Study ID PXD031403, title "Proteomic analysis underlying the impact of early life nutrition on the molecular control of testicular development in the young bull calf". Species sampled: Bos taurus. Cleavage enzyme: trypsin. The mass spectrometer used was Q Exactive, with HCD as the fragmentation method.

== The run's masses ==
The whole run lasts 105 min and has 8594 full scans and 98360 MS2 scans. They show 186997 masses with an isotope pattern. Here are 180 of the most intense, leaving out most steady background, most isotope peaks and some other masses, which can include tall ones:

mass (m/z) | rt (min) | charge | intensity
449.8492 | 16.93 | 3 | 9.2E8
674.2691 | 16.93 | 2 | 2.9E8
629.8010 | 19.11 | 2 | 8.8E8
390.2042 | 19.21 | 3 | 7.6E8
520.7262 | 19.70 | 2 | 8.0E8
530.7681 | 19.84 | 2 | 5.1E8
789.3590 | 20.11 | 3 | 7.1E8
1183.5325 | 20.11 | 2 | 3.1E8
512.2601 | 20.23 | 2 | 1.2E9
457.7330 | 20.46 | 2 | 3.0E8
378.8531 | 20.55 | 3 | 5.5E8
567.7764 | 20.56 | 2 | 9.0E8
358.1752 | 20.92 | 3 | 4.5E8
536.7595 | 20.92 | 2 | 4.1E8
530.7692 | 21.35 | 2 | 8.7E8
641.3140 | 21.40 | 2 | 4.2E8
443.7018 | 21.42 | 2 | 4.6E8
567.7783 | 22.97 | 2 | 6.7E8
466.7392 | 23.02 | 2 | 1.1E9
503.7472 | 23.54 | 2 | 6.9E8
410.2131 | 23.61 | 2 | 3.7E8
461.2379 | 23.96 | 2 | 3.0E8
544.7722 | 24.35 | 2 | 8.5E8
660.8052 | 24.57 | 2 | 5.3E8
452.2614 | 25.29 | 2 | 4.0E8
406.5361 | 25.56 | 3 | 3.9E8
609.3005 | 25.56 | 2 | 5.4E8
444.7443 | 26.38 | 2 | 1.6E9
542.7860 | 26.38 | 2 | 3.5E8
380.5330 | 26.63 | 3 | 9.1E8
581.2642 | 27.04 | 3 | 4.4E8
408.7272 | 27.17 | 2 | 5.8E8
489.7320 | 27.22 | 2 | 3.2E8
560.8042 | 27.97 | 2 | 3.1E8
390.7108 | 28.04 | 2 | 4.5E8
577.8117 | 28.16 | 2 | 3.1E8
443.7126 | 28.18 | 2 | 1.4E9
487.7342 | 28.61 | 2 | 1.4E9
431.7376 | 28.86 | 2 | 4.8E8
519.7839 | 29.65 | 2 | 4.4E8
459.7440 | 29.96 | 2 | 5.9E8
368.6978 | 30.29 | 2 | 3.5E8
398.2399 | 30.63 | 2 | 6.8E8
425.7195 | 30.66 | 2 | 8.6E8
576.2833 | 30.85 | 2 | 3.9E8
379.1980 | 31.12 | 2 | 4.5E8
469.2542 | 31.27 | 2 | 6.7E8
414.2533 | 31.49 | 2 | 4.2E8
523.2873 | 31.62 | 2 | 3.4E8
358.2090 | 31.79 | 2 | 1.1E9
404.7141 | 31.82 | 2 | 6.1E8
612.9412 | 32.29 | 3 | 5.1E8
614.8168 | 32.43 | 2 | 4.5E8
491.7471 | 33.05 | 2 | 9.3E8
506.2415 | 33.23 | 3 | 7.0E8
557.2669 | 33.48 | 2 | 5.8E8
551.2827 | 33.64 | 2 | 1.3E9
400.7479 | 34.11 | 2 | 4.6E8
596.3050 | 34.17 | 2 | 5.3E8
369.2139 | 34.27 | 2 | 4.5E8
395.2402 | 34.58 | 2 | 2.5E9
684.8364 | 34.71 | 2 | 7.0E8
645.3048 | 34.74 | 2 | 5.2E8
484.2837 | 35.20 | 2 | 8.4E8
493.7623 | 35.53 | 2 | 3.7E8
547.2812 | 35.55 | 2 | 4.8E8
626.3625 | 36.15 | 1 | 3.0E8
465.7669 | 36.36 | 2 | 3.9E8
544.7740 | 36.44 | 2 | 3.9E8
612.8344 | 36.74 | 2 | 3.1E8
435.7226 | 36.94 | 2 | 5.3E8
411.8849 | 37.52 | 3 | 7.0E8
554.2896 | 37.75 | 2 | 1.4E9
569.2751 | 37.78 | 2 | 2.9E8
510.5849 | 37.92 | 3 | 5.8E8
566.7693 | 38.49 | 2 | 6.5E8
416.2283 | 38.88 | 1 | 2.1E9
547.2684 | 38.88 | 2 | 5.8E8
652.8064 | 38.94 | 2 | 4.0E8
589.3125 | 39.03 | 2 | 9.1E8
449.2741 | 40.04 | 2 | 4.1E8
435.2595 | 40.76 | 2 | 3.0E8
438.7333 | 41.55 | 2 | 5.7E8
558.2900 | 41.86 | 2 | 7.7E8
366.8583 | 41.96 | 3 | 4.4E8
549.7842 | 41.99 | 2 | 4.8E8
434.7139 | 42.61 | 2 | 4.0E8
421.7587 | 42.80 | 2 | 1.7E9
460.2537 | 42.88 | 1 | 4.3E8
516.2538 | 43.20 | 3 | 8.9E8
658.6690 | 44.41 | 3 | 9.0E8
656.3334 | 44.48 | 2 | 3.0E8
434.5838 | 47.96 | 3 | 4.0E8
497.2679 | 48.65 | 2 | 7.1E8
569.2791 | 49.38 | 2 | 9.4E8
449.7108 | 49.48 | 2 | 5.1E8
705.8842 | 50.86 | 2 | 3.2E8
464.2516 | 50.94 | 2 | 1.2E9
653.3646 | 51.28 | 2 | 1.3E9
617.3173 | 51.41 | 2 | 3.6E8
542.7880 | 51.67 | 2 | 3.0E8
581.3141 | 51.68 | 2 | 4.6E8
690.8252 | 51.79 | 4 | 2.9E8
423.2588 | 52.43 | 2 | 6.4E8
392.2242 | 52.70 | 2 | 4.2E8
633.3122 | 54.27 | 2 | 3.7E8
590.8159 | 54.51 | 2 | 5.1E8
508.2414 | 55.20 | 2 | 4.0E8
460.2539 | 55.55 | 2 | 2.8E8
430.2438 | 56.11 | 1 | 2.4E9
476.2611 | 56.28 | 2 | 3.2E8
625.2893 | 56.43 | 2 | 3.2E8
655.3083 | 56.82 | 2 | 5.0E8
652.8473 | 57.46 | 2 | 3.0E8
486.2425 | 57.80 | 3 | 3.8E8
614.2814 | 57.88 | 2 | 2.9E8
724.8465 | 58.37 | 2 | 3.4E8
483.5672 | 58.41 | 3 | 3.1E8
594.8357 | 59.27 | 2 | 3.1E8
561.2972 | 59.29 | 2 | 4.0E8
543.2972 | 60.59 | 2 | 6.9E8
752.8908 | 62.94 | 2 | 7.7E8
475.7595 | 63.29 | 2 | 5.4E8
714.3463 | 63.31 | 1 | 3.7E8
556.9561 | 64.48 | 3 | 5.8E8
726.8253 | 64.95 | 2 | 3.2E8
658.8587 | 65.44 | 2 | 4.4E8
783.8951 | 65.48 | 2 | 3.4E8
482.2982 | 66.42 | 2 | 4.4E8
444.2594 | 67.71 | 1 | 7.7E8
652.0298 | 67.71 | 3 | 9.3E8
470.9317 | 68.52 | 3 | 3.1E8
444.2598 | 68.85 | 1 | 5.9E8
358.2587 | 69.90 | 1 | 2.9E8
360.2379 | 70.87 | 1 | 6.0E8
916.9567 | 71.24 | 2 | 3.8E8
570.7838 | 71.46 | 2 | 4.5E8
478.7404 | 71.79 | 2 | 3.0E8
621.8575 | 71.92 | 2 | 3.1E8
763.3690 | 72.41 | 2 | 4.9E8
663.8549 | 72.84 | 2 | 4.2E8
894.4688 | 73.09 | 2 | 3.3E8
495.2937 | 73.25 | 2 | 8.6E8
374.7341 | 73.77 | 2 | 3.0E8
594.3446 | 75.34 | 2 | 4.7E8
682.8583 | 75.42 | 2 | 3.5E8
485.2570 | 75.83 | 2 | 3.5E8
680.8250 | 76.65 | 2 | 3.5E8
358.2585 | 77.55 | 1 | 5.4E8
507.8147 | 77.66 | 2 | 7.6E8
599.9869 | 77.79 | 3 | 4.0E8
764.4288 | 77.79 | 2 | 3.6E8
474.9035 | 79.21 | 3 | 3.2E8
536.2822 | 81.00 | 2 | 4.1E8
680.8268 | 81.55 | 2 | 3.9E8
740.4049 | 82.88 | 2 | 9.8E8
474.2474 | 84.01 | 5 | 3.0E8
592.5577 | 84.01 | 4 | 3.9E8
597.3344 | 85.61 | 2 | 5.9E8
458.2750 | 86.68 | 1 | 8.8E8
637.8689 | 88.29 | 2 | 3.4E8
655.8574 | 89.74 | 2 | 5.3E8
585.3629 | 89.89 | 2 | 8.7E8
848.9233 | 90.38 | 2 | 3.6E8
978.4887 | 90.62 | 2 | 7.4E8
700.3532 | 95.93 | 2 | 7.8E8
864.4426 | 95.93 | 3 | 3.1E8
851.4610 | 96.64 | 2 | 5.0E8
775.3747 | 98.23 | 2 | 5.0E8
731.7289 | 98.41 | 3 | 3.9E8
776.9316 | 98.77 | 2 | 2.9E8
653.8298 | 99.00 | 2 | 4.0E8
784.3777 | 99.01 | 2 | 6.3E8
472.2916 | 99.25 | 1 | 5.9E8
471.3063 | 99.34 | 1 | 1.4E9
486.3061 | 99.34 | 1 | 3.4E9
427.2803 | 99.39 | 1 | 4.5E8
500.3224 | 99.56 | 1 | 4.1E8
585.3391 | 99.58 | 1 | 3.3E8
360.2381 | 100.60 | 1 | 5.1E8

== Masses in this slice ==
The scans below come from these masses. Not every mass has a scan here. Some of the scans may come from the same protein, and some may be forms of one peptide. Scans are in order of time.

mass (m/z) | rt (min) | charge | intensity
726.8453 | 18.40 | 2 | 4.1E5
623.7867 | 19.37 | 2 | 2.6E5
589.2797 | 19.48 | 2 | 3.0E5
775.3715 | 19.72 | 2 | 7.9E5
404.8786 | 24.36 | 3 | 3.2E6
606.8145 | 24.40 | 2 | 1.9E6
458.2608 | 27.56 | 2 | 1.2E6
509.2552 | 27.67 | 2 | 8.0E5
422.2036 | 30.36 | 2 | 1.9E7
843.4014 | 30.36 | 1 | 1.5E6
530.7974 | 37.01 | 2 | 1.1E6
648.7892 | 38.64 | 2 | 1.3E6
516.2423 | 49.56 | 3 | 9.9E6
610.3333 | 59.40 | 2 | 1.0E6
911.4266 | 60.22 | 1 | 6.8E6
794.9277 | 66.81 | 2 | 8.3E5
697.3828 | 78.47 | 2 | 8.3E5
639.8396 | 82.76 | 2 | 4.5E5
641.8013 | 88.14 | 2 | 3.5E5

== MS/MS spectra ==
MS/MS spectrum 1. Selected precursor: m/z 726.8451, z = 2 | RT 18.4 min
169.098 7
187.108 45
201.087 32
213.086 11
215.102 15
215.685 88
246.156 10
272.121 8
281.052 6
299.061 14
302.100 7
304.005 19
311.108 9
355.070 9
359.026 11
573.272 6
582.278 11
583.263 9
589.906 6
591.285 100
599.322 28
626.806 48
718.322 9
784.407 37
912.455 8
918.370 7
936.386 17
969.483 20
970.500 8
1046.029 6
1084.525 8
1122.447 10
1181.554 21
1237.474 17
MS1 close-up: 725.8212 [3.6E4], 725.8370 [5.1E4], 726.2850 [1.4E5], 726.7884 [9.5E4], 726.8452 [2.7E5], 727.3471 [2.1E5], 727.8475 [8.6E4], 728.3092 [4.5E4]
Fragment annotation: y2+ at 246.156, y6+ at 599.322, y8+ at 784.407, y9+ at 912.455, y10+ at 969.483, y11+ at 1084.525, y12+ at 1181.554, y12++ at 591.285, y13++ at 626.806, b2+ at 201.087, b3+ at 272.121, y12-H2O++ at 582.278, precursor-NH3++ at 718.322, internal-AP at 169.098, internal-PD at 213.086
Top hit: AEAPDGQGQGPQAAR (0.99)
From: Protein phosphatase 1 regulatory subunit (PPP1R12C, A0A3Q1LWP2)

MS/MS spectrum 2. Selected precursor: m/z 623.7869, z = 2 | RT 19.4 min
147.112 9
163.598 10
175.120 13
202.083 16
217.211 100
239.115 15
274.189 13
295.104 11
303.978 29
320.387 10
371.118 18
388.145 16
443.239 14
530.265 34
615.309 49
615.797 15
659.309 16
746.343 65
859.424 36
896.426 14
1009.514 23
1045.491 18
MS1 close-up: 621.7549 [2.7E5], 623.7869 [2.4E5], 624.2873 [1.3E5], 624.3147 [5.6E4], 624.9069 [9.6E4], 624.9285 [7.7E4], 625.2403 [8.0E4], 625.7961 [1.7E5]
Fragment annotation: y1+ at 175.120, y5+ at 443.239, y6+ at 530.265, y7+ at 659.309, y8+ at 746.343, y9+ at 859.424, y11+ at 1045.491, b2+ at 202.083, b4+ at 388.145, b4-NH3+ at 371.118
Top hit: SNGEISESPGGGR (0.99)
From: Bromodomain PHD finger transcription factor (BPTF, F1N3U7)

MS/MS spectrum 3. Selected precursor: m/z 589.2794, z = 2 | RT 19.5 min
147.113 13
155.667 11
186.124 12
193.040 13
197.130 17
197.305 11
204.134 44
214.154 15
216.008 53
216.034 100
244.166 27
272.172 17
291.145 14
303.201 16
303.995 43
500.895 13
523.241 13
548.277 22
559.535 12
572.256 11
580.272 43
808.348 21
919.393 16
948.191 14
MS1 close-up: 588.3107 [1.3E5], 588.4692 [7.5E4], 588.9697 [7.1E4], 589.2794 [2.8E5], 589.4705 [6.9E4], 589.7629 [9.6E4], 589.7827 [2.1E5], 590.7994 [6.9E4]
Fragment annotation: y1+ at 147.113, y2+ at 204.134, y3+ at 303.201, y7+ at 808.348, y2-H2O+ at 186.124, y8-NH3+ at 919.393, a2+ at 214.154, precursor-H2O++ at 580.272
Top hit: QLQDM[+15.9949]QDVGK (0.85)
From: E3 ubiquitin-protein ligase MIB1 (MIB1, E1BJ09)

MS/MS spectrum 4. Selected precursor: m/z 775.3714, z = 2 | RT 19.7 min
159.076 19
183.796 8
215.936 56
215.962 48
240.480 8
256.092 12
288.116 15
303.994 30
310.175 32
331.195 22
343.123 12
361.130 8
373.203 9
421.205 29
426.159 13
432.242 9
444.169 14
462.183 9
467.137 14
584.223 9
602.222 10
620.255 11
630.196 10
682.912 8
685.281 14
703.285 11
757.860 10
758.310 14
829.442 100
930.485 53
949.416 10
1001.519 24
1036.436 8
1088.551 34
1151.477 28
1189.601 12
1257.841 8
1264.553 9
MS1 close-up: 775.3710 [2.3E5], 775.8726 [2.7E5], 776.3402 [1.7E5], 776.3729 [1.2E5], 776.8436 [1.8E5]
Fragment annotation: y3+ at 331.195, y4+ at 432.242, y9+ at 829.442, y10+ at 930.485, y11+ at 1001.519, y12+ at 1088.551, y13+ at 1189.601, b2+ at 159.076, b4+ at 361.130, b5+ at 462.183, b7+ at 620.255, b3-H2O+ at 256.092, b4-H2O+ at 343.123, b5-H2O+ at 444.169, b8-H2O+ at 703.285
Top hit: ASDSTSATPAAASTPSK (0.99)
From: CDKN1A interacting zinc finger protein 1 (CIZ1, A0AAA9RYD6)
Another precursor seems to contribute: SAEIDSDDTGGSAAQK, charge 2, m/z 776.34; its peaks: b3+ at 288.116, y10+ at 949.416, y12+ at 1151.477, y13+ at 1264.553

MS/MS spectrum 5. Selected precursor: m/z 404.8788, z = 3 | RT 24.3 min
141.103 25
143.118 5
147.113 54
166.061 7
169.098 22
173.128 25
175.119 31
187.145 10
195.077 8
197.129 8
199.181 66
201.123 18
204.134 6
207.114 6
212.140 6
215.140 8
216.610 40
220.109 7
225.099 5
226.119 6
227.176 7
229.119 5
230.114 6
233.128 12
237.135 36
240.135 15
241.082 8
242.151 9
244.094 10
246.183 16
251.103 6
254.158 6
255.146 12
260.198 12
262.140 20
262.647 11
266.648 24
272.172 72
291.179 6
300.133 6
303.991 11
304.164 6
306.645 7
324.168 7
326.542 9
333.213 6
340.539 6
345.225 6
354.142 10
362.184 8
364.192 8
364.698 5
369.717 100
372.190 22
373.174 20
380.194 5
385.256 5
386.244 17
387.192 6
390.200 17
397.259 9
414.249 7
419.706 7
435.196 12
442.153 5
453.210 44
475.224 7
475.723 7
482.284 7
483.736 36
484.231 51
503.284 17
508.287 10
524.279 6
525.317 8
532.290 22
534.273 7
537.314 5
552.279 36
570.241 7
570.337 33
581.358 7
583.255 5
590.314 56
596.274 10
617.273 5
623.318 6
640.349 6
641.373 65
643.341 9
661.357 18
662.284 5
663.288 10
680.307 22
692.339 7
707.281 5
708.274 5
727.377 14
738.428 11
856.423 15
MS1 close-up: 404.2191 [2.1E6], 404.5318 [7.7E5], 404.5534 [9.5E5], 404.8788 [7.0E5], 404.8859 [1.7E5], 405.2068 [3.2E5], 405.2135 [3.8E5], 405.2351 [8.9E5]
Fragment annotation: y1+ at 147.113, y2+ at 262.140, y3+ at 390.200, y4+ at 503.284, y5+ at 590.314, y6+ at 661.357, b2+ at 237.135, b3+ at 324.168, b4+ at 453.210, b5+ at 552.279, b6+ at 623.318, y3-H2O+ at 372.190, y3-NH3+ at 373.174, y6-H2O+ at 643.341, b4-H2O+ at 435.196, b5-H2O+ at 534.273, b7-H2O+ at 692.339, internal-HSE at 354.142
Top hit: VHSEVASLQDK (0.99)
From: Acyl-coenzyme A thioesterase 9, mitochondrial (ACOT9, Q3SWX2)
Another precursor seems to contribute: APAGQLPR, charge 2, m/z 405.24; its peaks: b2+ at 169.098, y1+ at 175.119, b3+ at 240.135, y2+ at 272.172, y3+ at 385.256, y5+ at 570.337, y6+ at 641.373, y7+ at 738.428

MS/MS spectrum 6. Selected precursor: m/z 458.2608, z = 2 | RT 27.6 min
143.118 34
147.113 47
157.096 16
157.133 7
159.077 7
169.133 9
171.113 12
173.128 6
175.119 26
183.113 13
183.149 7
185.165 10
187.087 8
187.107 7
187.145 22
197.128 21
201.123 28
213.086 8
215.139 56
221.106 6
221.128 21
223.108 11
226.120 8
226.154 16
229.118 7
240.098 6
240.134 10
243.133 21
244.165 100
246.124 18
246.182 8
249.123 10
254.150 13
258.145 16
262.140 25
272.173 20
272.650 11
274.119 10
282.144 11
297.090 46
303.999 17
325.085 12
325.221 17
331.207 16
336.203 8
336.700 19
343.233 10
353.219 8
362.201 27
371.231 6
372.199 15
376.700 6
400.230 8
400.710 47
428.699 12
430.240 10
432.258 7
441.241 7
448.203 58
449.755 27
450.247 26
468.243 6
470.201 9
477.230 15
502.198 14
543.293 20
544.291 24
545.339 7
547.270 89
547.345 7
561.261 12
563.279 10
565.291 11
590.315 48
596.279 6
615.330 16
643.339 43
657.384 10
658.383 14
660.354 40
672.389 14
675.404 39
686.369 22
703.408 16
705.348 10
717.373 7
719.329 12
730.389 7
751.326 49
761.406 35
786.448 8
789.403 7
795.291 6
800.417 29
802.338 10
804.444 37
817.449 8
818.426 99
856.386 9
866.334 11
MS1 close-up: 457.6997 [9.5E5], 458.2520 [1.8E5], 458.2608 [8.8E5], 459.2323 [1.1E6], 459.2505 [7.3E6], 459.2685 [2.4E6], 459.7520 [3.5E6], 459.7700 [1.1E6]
Fragment annotation: none made
Top hit: no reliable match

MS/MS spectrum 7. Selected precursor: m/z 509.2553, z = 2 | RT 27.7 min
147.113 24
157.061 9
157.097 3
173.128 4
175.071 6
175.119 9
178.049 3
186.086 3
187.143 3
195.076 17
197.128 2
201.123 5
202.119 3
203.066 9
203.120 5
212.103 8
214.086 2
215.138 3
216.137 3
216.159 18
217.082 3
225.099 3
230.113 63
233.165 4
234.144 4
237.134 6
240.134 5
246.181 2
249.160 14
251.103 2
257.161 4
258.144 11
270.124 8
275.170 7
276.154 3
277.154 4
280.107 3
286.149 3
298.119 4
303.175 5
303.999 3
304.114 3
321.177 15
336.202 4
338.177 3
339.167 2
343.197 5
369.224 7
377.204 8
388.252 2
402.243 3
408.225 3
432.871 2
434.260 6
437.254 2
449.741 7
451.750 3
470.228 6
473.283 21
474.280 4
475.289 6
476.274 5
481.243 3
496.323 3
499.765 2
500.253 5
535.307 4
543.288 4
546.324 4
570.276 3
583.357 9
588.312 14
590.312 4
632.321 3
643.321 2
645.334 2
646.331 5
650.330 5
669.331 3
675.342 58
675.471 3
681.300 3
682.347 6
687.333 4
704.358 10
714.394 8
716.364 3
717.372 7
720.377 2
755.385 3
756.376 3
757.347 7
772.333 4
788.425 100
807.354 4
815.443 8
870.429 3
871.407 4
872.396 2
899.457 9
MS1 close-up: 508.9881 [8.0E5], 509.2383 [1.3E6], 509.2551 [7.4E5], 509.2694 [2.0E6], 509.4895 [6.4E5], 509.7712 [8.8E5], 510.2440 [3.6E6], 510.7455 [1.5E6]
Fragment annotation: y1+ at 147.113, y2+ at 246.181, y4+ at 496.323, y5+ at 583.357, y6+ at 714.394, y7+ at 815.443, y7++ at 408.225, b2+ at 203.066, b3+ at 304.114, b7+ at 772.333, a2+ at 175.071, precursor-H2O++ at 500.253
Top hit: SDTMSHLVK (0.90)
From: DNA replication licensing factor MCM5 (MCM5, Q0V8B7)
Another precursor seems to contribute: EWNNVTEK, charge 2, m/z 510.24; its peaks: y2+ at 276.154, y3+ at 377.204, y4+ at 476.274, y5+ at 590.312, y6+ at 704.358

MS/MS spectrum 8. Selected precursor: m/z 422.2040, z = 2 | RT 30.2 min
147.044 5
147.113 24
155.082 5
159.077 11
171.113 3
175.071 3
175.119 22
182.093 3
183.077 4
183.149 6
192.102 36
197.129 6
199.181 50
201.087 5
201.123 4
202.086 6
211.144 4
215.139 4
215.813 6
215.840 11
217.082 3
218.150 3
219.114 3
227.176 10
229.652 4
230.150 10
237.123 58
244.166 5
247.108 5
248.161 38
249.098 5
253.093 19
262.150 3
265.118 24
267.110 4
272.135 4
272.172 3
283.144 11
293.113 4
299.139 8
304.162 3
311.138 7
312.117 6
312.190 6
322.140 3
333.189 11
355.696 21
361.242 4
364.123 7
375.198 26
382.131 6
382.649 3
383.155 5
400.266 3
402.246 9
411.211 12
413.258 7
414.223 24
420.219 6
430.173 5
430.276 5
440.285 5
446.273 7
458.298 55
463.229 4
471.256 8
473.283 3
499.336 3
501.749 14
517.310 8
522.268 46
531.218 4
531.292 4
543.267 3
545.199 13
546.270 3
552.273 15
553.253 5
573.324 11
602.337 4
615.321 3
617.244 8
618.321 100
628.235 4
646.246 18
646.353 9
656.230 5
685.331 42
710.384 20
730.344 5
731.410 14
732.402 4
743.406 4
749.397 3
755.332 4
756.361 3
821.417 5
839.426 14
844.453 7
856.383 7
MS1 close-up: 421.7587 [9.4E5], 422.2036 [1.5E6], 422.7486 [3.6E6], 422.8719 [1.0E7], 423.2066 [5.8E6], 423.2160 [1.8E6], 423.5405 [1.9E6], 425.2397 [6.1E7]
Fragment annotation: y1+ at 175.119, y2+ at 304.162, y3+ at 375.198, y4+ at 522.268, y5+ at 685.331, y6+ at 756.361, b2+ at 159.077, b3+ at 322.140
Top hit: SAYFAER (0.90)
From: Annexin A4 (ANXA4, P13214)
Another precursor seems to contribute: IISEINR, charge 2, m/z 422.75; its peaks: b2+ at 227.176, y3+ at 402.246, y4+ at 531.292, y5+ at 618.321, y6+ at 731.410

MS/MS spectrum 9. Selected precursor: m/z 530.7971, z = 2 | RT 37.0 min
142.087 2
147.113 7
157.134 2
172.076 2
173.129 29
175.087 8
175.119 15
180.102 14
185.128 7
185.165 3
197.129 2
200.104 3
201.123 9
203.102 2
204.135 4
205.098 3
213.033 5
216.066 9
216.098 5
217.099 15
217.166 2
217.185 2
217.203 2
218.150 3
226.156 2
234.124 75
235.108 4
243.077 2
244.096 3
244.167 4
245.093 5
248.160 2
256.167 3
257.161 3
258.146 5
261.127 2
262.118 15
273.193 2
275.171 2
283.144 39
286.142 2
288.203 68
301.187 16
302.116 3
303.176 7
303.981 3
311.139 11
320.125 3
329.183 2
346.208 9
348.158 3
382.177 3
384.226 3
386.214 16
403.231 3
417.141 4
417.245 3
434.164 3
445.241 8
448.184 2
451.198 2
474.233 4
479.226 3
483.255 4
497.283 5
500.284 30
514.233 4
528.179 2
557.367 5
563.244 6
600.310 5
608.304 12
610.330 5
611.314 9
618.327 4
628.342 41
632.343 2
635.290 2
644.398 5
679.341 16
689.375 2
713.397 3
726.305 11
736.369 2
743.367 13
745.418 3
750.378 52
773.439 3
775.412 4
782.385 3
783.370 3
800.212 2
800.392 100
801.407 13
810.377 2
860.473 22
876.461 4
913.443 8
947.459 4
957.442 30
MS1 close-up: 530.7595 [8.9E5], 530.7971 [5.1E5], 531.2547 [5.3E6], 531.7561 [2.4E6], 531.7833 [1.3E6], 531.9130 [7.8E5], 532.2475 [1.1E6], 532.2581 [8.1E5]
Fragment annotation: y1+ at 147.113, y2+ at 248.160, y5+ at 557.367, y6+ at 644.398, y7+ at 773.439, y8+ at 860.473, b2+ at 201.123, a2+ at 173.129
Top hit: SLSESPVITK (0.90)
From: Bromodomain PHD finger transcription factor (BPTF, F1N3U7)
Another precursor seems to contribute: NFGDQPDIR, charge 2, m/z 531.25; its peaks: y1+ at 175.119, b2+ at 262.118, y2+ at 288.203, y3+ at 403.231, b4+ at 434.164, y4+ at 500.284, y5+ at 628.342, y6+ at 743.367, y7+ at 800.392, y8+ at 947.459

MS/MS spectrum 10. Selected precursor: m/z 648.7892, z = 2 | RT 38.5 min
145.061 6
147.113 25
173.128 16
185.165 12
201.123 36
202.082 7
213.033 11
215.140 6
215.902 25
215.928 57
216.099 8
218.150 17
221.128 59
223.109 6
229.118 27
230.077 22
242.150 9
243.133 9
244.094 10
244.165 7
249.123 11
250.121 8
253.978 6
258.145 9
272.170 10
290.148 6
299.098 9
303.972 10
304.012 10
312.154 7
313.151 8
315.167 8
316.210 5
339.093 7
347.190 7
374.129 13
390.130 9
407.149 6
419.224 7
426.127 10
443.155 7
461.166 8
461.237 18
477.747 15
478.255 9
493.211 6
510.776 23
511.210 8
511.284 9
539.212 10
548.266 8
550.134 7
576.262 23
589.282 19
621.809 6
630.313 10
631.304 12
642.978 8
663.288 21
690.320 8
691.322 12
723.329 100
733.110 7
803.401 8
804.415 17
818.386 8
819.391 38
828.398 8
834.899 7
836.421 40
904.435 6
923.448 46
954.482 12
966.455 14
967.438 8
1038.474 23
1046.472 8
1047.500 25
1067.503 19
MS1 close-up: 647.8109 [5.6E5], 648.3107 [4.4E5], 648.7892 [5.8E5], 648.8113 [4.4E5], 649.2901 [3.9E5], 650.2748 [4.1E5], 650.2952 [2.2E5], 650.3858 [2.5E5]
Fragment annotation: y1+ at 147.113, y2+ at 218.150, y3+ at 347.190, y4+ at 461.237, y5+ at 576.262, y6+ at 723.329, y7+ at 836.421, y8+ at 923.448, y9+ at 1038.474, b2+ at 145.061, b4+ at 374.129, b5+ at 461.166, y2-NH3+ at 201.123, y7-NH3+ at 819.391, b5-H2O+ at 443.155
Top hit: GSNDSIFDNEAK (0.99)
From: Cytoplasmic phosphatidylinositol transfer protein 1 (PITPNC1, A0AAA9SJD4)

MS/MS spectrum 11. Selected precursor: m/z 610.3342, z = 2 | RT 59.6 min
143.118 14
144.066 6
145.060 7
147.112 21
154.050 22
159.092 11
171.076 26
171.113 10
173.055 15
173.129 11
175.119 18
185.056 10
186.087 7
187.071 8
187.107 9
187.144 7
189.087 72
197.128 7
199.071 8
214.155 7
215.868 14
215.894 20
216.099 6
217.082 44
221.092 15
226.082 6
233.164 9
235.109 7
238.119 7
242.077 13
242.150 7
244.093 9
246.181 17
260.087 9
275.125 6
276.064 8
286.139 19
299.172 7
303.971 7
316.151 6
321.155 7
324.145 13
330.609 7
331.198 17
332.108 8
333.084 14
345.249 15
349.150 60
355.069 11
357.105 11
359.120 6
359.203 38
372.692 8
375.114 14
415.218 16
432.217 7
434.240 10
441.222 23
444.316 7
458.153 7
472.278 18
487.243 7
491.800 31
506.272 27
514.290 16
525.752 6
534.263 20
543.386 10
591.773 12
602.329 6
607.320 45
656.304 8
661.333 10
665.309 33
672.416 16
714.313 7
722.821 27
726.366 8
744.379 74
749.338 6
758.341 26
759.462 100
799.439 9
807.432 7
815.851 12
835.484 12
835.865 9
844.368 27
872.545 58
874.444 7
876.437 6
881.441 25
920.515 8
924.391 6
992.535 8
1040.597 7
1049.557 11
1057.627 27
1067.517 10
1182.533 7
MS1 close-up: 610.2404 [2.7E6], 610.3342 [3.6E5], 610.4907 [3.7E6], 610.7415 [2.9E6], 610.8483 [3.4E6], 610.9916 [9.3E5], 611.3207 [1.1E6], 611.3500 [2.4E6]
Fragment annotation: y1+ at 147.112, y4+ at 472.278, y9+ at 1049.557, b2+ at 171.113, b3+ at 286.139, a2+ at 143.118
Top hit: VADVYSLPVEK (0.85)
From: Ubiquitin carboxyl-terminal hydrolase 40 (USP40, A0A3Q1LLS6)
Another precursor seems to contribute: SEDGSDC[+57.0215]GDADFDWHHTFPSR, charge 4, m/z 610.24; its peaks: y1+ at 175.119, b2+ at 217.082, b3+ at 332.108, y3+ at 359.203, y4+ at 506.272, y5+ at 607.320, y6+ at 744.379, y7+ at 881.441, y8+ at 1067.517

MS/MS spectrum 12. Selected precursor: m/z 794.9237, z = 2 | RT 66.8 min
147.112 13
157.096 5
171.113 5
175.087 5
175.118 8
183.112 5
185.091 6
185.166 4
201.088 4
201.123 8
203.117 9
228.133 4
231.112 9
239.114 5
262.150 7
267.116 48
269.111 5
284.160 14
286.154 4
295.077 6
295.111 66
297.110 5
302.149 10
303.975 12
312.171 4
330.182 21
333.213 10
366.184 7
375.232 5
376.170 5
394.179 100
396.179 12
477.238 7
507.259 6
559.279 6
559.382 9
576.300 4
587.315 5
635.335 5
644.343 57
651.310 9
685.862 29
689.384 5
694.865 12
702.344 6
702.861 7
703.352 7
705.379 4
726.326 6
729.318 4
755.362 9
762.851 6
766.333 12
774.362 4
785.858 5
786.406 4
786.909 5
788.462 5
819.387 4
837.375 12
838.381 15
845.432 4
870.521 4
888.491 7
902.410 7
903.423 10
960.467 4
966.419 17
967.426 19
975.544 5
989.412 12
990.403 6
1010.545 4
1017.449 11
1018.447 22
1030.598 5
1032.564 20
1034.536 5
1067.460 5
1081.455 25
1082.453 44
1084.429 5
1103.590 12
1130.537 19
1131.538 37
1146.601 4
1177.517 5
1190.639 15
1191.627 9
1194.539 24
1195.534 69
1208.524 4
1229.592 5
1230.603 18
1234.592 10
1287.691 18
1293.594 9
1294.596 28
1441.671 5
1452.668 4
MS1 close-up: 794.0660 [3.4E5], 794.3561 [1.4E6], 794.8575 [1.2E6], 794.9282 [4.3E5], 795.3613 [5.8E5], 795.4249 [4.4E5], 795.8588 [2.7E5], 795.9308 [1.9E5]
Fragment annotation: y1+ at 147.112, y3+ at 333.213, y5+ at 559.382, y8+ at 888.491, y9+ at 975.544, y10+ at 1032.564, y11+ at 1103.590, y12+ at 1190.639, y13+ at 1287.691, y13++ at 644.343, y14++ at 694.865, b2+ at 201.123, y13-H2O++ at 635.335, y14-H2O++ at 685.862, b2-H2O+ at 183.112, b3-H2O+ at 284.160, precursor-NH3++ at 786.406, precursor-NH3++ iso1 at 786.909
Top hit: LSTPSAGSDVDIISVK (0.99)
From: Bromodomain PHD finger transcription factor (BPTF, F1N3U7)
Another precursor seems to contribute: M[+15.9949]FVLDEADEM[+15.9949]LSR, charge 2, m/z 794.36; its peaks: y1+ at 175.118, y2+ at 262.150, b2+ at 295.111, y3+ at 375.232, b3+ at 394.179, y5+ at 651.310, y7+ at 837.375, y8+ at 966.419, y11+ at 1293.594

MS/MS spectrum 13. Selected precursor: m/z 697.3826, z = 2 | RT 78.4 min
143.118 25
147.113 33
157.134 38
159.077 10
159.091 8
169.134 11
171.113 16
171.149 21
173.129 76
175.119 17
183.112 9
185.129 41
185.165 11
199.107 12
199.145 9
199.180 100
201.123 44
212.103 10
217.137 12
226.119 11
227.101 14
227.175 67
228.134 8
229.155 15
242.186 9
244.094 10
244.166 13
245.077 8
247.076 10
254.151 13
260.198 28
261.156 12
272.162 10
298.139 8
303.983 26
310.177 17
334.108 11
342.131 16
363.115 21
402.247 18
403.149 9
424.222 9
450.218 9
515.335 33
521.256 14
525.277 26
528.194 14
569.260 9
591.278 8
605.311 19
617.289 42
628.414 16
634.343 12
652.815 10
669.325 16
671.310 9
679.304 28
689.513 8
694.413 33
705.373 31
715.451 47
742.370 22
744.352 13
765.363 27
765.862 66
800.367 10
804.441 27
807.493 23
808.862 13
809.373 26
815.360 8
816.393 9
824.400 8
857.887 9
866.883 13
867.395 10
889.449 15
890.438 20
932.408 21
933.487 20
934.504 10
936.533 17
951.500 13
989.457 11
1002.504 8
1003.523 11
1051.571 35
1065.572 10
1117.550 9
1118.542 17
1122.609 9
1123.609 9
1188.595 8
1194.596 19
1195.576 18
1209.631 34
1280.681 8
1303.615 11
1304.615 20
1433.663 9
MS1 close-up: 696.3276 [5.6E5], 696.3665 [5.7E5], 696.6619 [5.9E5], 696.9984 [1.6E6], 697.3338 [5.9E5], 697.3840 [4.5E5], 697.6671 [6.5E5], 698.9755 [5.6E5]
Fragment annotation: y1+ at 147.113, y2+ at 310.177, y6+ at 694.413, y7+ at 807.493, y8+ at 936.533, y9+ at 1051.571, y10+ at 1122.609, y11+ at 1209.631, y11++ at 605.311, y12+ at 1280.681, b2+ at 185.129, b3+ at 272.162, b3-H2O+ at 254.151, b6-H2O+ at 569.260, a2+ at 157.134, a3+ at 244.166, y10+ iso1 at 1123.609
Top hit: LASADEIGTLIYK (0.99)
From: Bromodomain PHD finger transcription factor (BPTF, F1N3U7)

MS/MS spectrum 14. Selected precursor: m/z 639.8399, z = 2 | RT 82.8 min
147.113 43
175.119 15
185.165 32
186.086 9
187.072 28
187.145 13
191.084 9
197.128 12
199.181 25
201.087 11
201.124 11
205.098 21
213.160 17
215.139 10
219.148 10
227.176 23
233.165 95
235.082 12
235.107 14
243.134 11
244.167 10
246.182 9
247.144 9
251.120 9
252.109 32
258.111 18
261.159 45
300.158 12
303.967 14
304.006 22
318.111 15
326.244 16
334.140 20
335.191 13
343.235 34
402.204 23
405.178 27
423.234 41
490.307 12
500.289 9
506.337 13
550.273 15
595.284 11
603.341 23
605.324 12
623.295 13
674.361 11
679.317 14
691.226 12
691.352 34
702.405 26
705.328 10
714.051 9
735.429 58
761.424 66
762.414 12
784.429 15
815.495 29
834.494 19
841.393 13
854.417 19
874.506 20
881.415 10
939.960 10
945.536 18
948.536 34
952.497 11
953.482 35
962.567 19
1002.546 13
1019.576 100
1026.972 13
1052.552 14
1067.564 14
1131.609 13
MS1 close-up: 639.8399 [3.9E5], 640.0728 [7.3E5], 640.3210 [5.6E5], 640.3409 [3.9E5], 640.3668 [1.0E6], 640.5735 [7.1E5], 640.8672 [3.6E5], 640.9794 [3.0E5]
Fragment annotation: y1+ at 147.113, y2+ at 246.182, y3+ at 343.235, y4+ at 490.307, y5+ at 605.324, y7+ at 761.424, y8+ at 874.506, y9+ at 945.536, y11+ at 1131.609, b2+ at 205.098, b3+ at 334.140, b4+ at 405.178, b7+ at 674.361
Top hit: FGEAIGVDFPVK (0.99)
From: General transcription factor II-I repeat domain-containing protein 2 (GTF2IRD2, A4IFA3)
Another precursor seems to contribute: FLANVSTVLTSK, charge 2, m/z 640.37; its peaks: b2+ at 261.159, y3+ at 335.191, y7+ at 735.429, y8+ at 834.494, y9+ at 948.536, y10+ at 1019.576

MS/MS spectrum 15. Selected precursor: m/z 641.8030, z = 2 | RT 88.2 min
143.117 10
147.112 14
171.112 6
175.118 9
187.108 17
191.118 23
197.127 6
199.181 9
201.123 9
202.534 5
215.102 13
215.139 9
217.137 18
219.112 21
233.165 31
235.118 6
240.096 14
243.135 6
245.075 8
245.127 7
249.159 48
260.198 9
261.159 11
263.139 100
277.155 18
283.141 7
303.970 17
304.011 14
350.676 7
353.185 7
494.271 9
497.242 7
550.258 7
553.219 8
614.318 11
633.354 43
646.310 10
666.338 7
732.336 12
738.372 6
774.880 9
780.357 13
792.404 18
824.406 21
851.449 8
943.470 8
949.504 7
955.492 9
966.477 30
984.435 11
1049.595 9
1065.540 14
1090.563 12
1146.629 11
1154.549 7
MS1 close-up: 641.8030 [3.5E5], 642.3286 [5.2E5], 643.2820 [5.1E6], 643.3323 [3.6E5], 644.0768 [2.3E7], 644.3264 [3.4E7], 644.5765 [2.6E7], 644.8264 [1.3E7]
Fragment annotation: none made
Top hit: unknown

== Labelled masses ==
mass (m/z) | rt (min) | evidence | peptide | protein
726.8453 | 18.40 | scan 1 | AEAPDGQGQGPQAAR | PPP1R12C
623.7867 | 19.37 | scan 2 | SNGEISESPGGGR | BPTF
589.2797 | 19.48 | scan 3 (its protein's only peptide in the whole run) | QLQDM[+15.9949]QDVGK | MIB1 (rests on one peptide)
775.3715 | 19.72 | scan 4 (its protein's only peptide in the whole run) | ASDSTSATPAAASTPSK | CIZ1 (rests on one peptide)
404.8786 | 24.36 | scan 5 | VHSEVASLQDK | ACOT9
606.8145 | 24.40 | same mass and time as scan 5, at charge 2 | VHSEVASLQDK | ACOT9
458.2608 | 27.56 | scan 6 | unassigned | -
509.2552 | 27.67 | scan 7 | SDTMSHLVK | MCM5
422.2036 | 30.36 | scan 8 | SAYFAER | ANXA4
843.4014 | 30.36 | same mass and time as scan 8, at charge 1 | SAYFAER | ANXA4
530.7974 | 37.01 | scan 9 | SLSESPVITK | BPTF
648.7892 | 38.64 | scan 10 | GSNDSIFDNEAK | PITPNC1
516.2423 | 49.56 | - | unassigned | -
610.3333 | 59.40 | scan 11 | VADVYSLPVEK | USP40
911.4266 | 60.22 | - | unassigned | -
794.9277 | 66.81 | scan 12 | LSTPSAGSDVDIISVK | BPTF
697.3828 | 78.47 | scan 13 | LASADEIGTLIYK | BPTF
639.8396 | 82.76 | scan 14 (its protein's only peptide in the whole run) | FGEAIGVDFPVK | GTF2IRD2 (rests on one peptide)
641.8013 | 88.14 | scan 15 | unassigned | -

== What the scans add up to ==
- Scans 2, 9, 12 and 13: 4 peptides of Bromodomain PHD finger transcription factor (BPTF, F1N3U7). These scans cover residues 762-774, 1233-1242, 1352-1364 and 1767-1782 of its 3055 residues.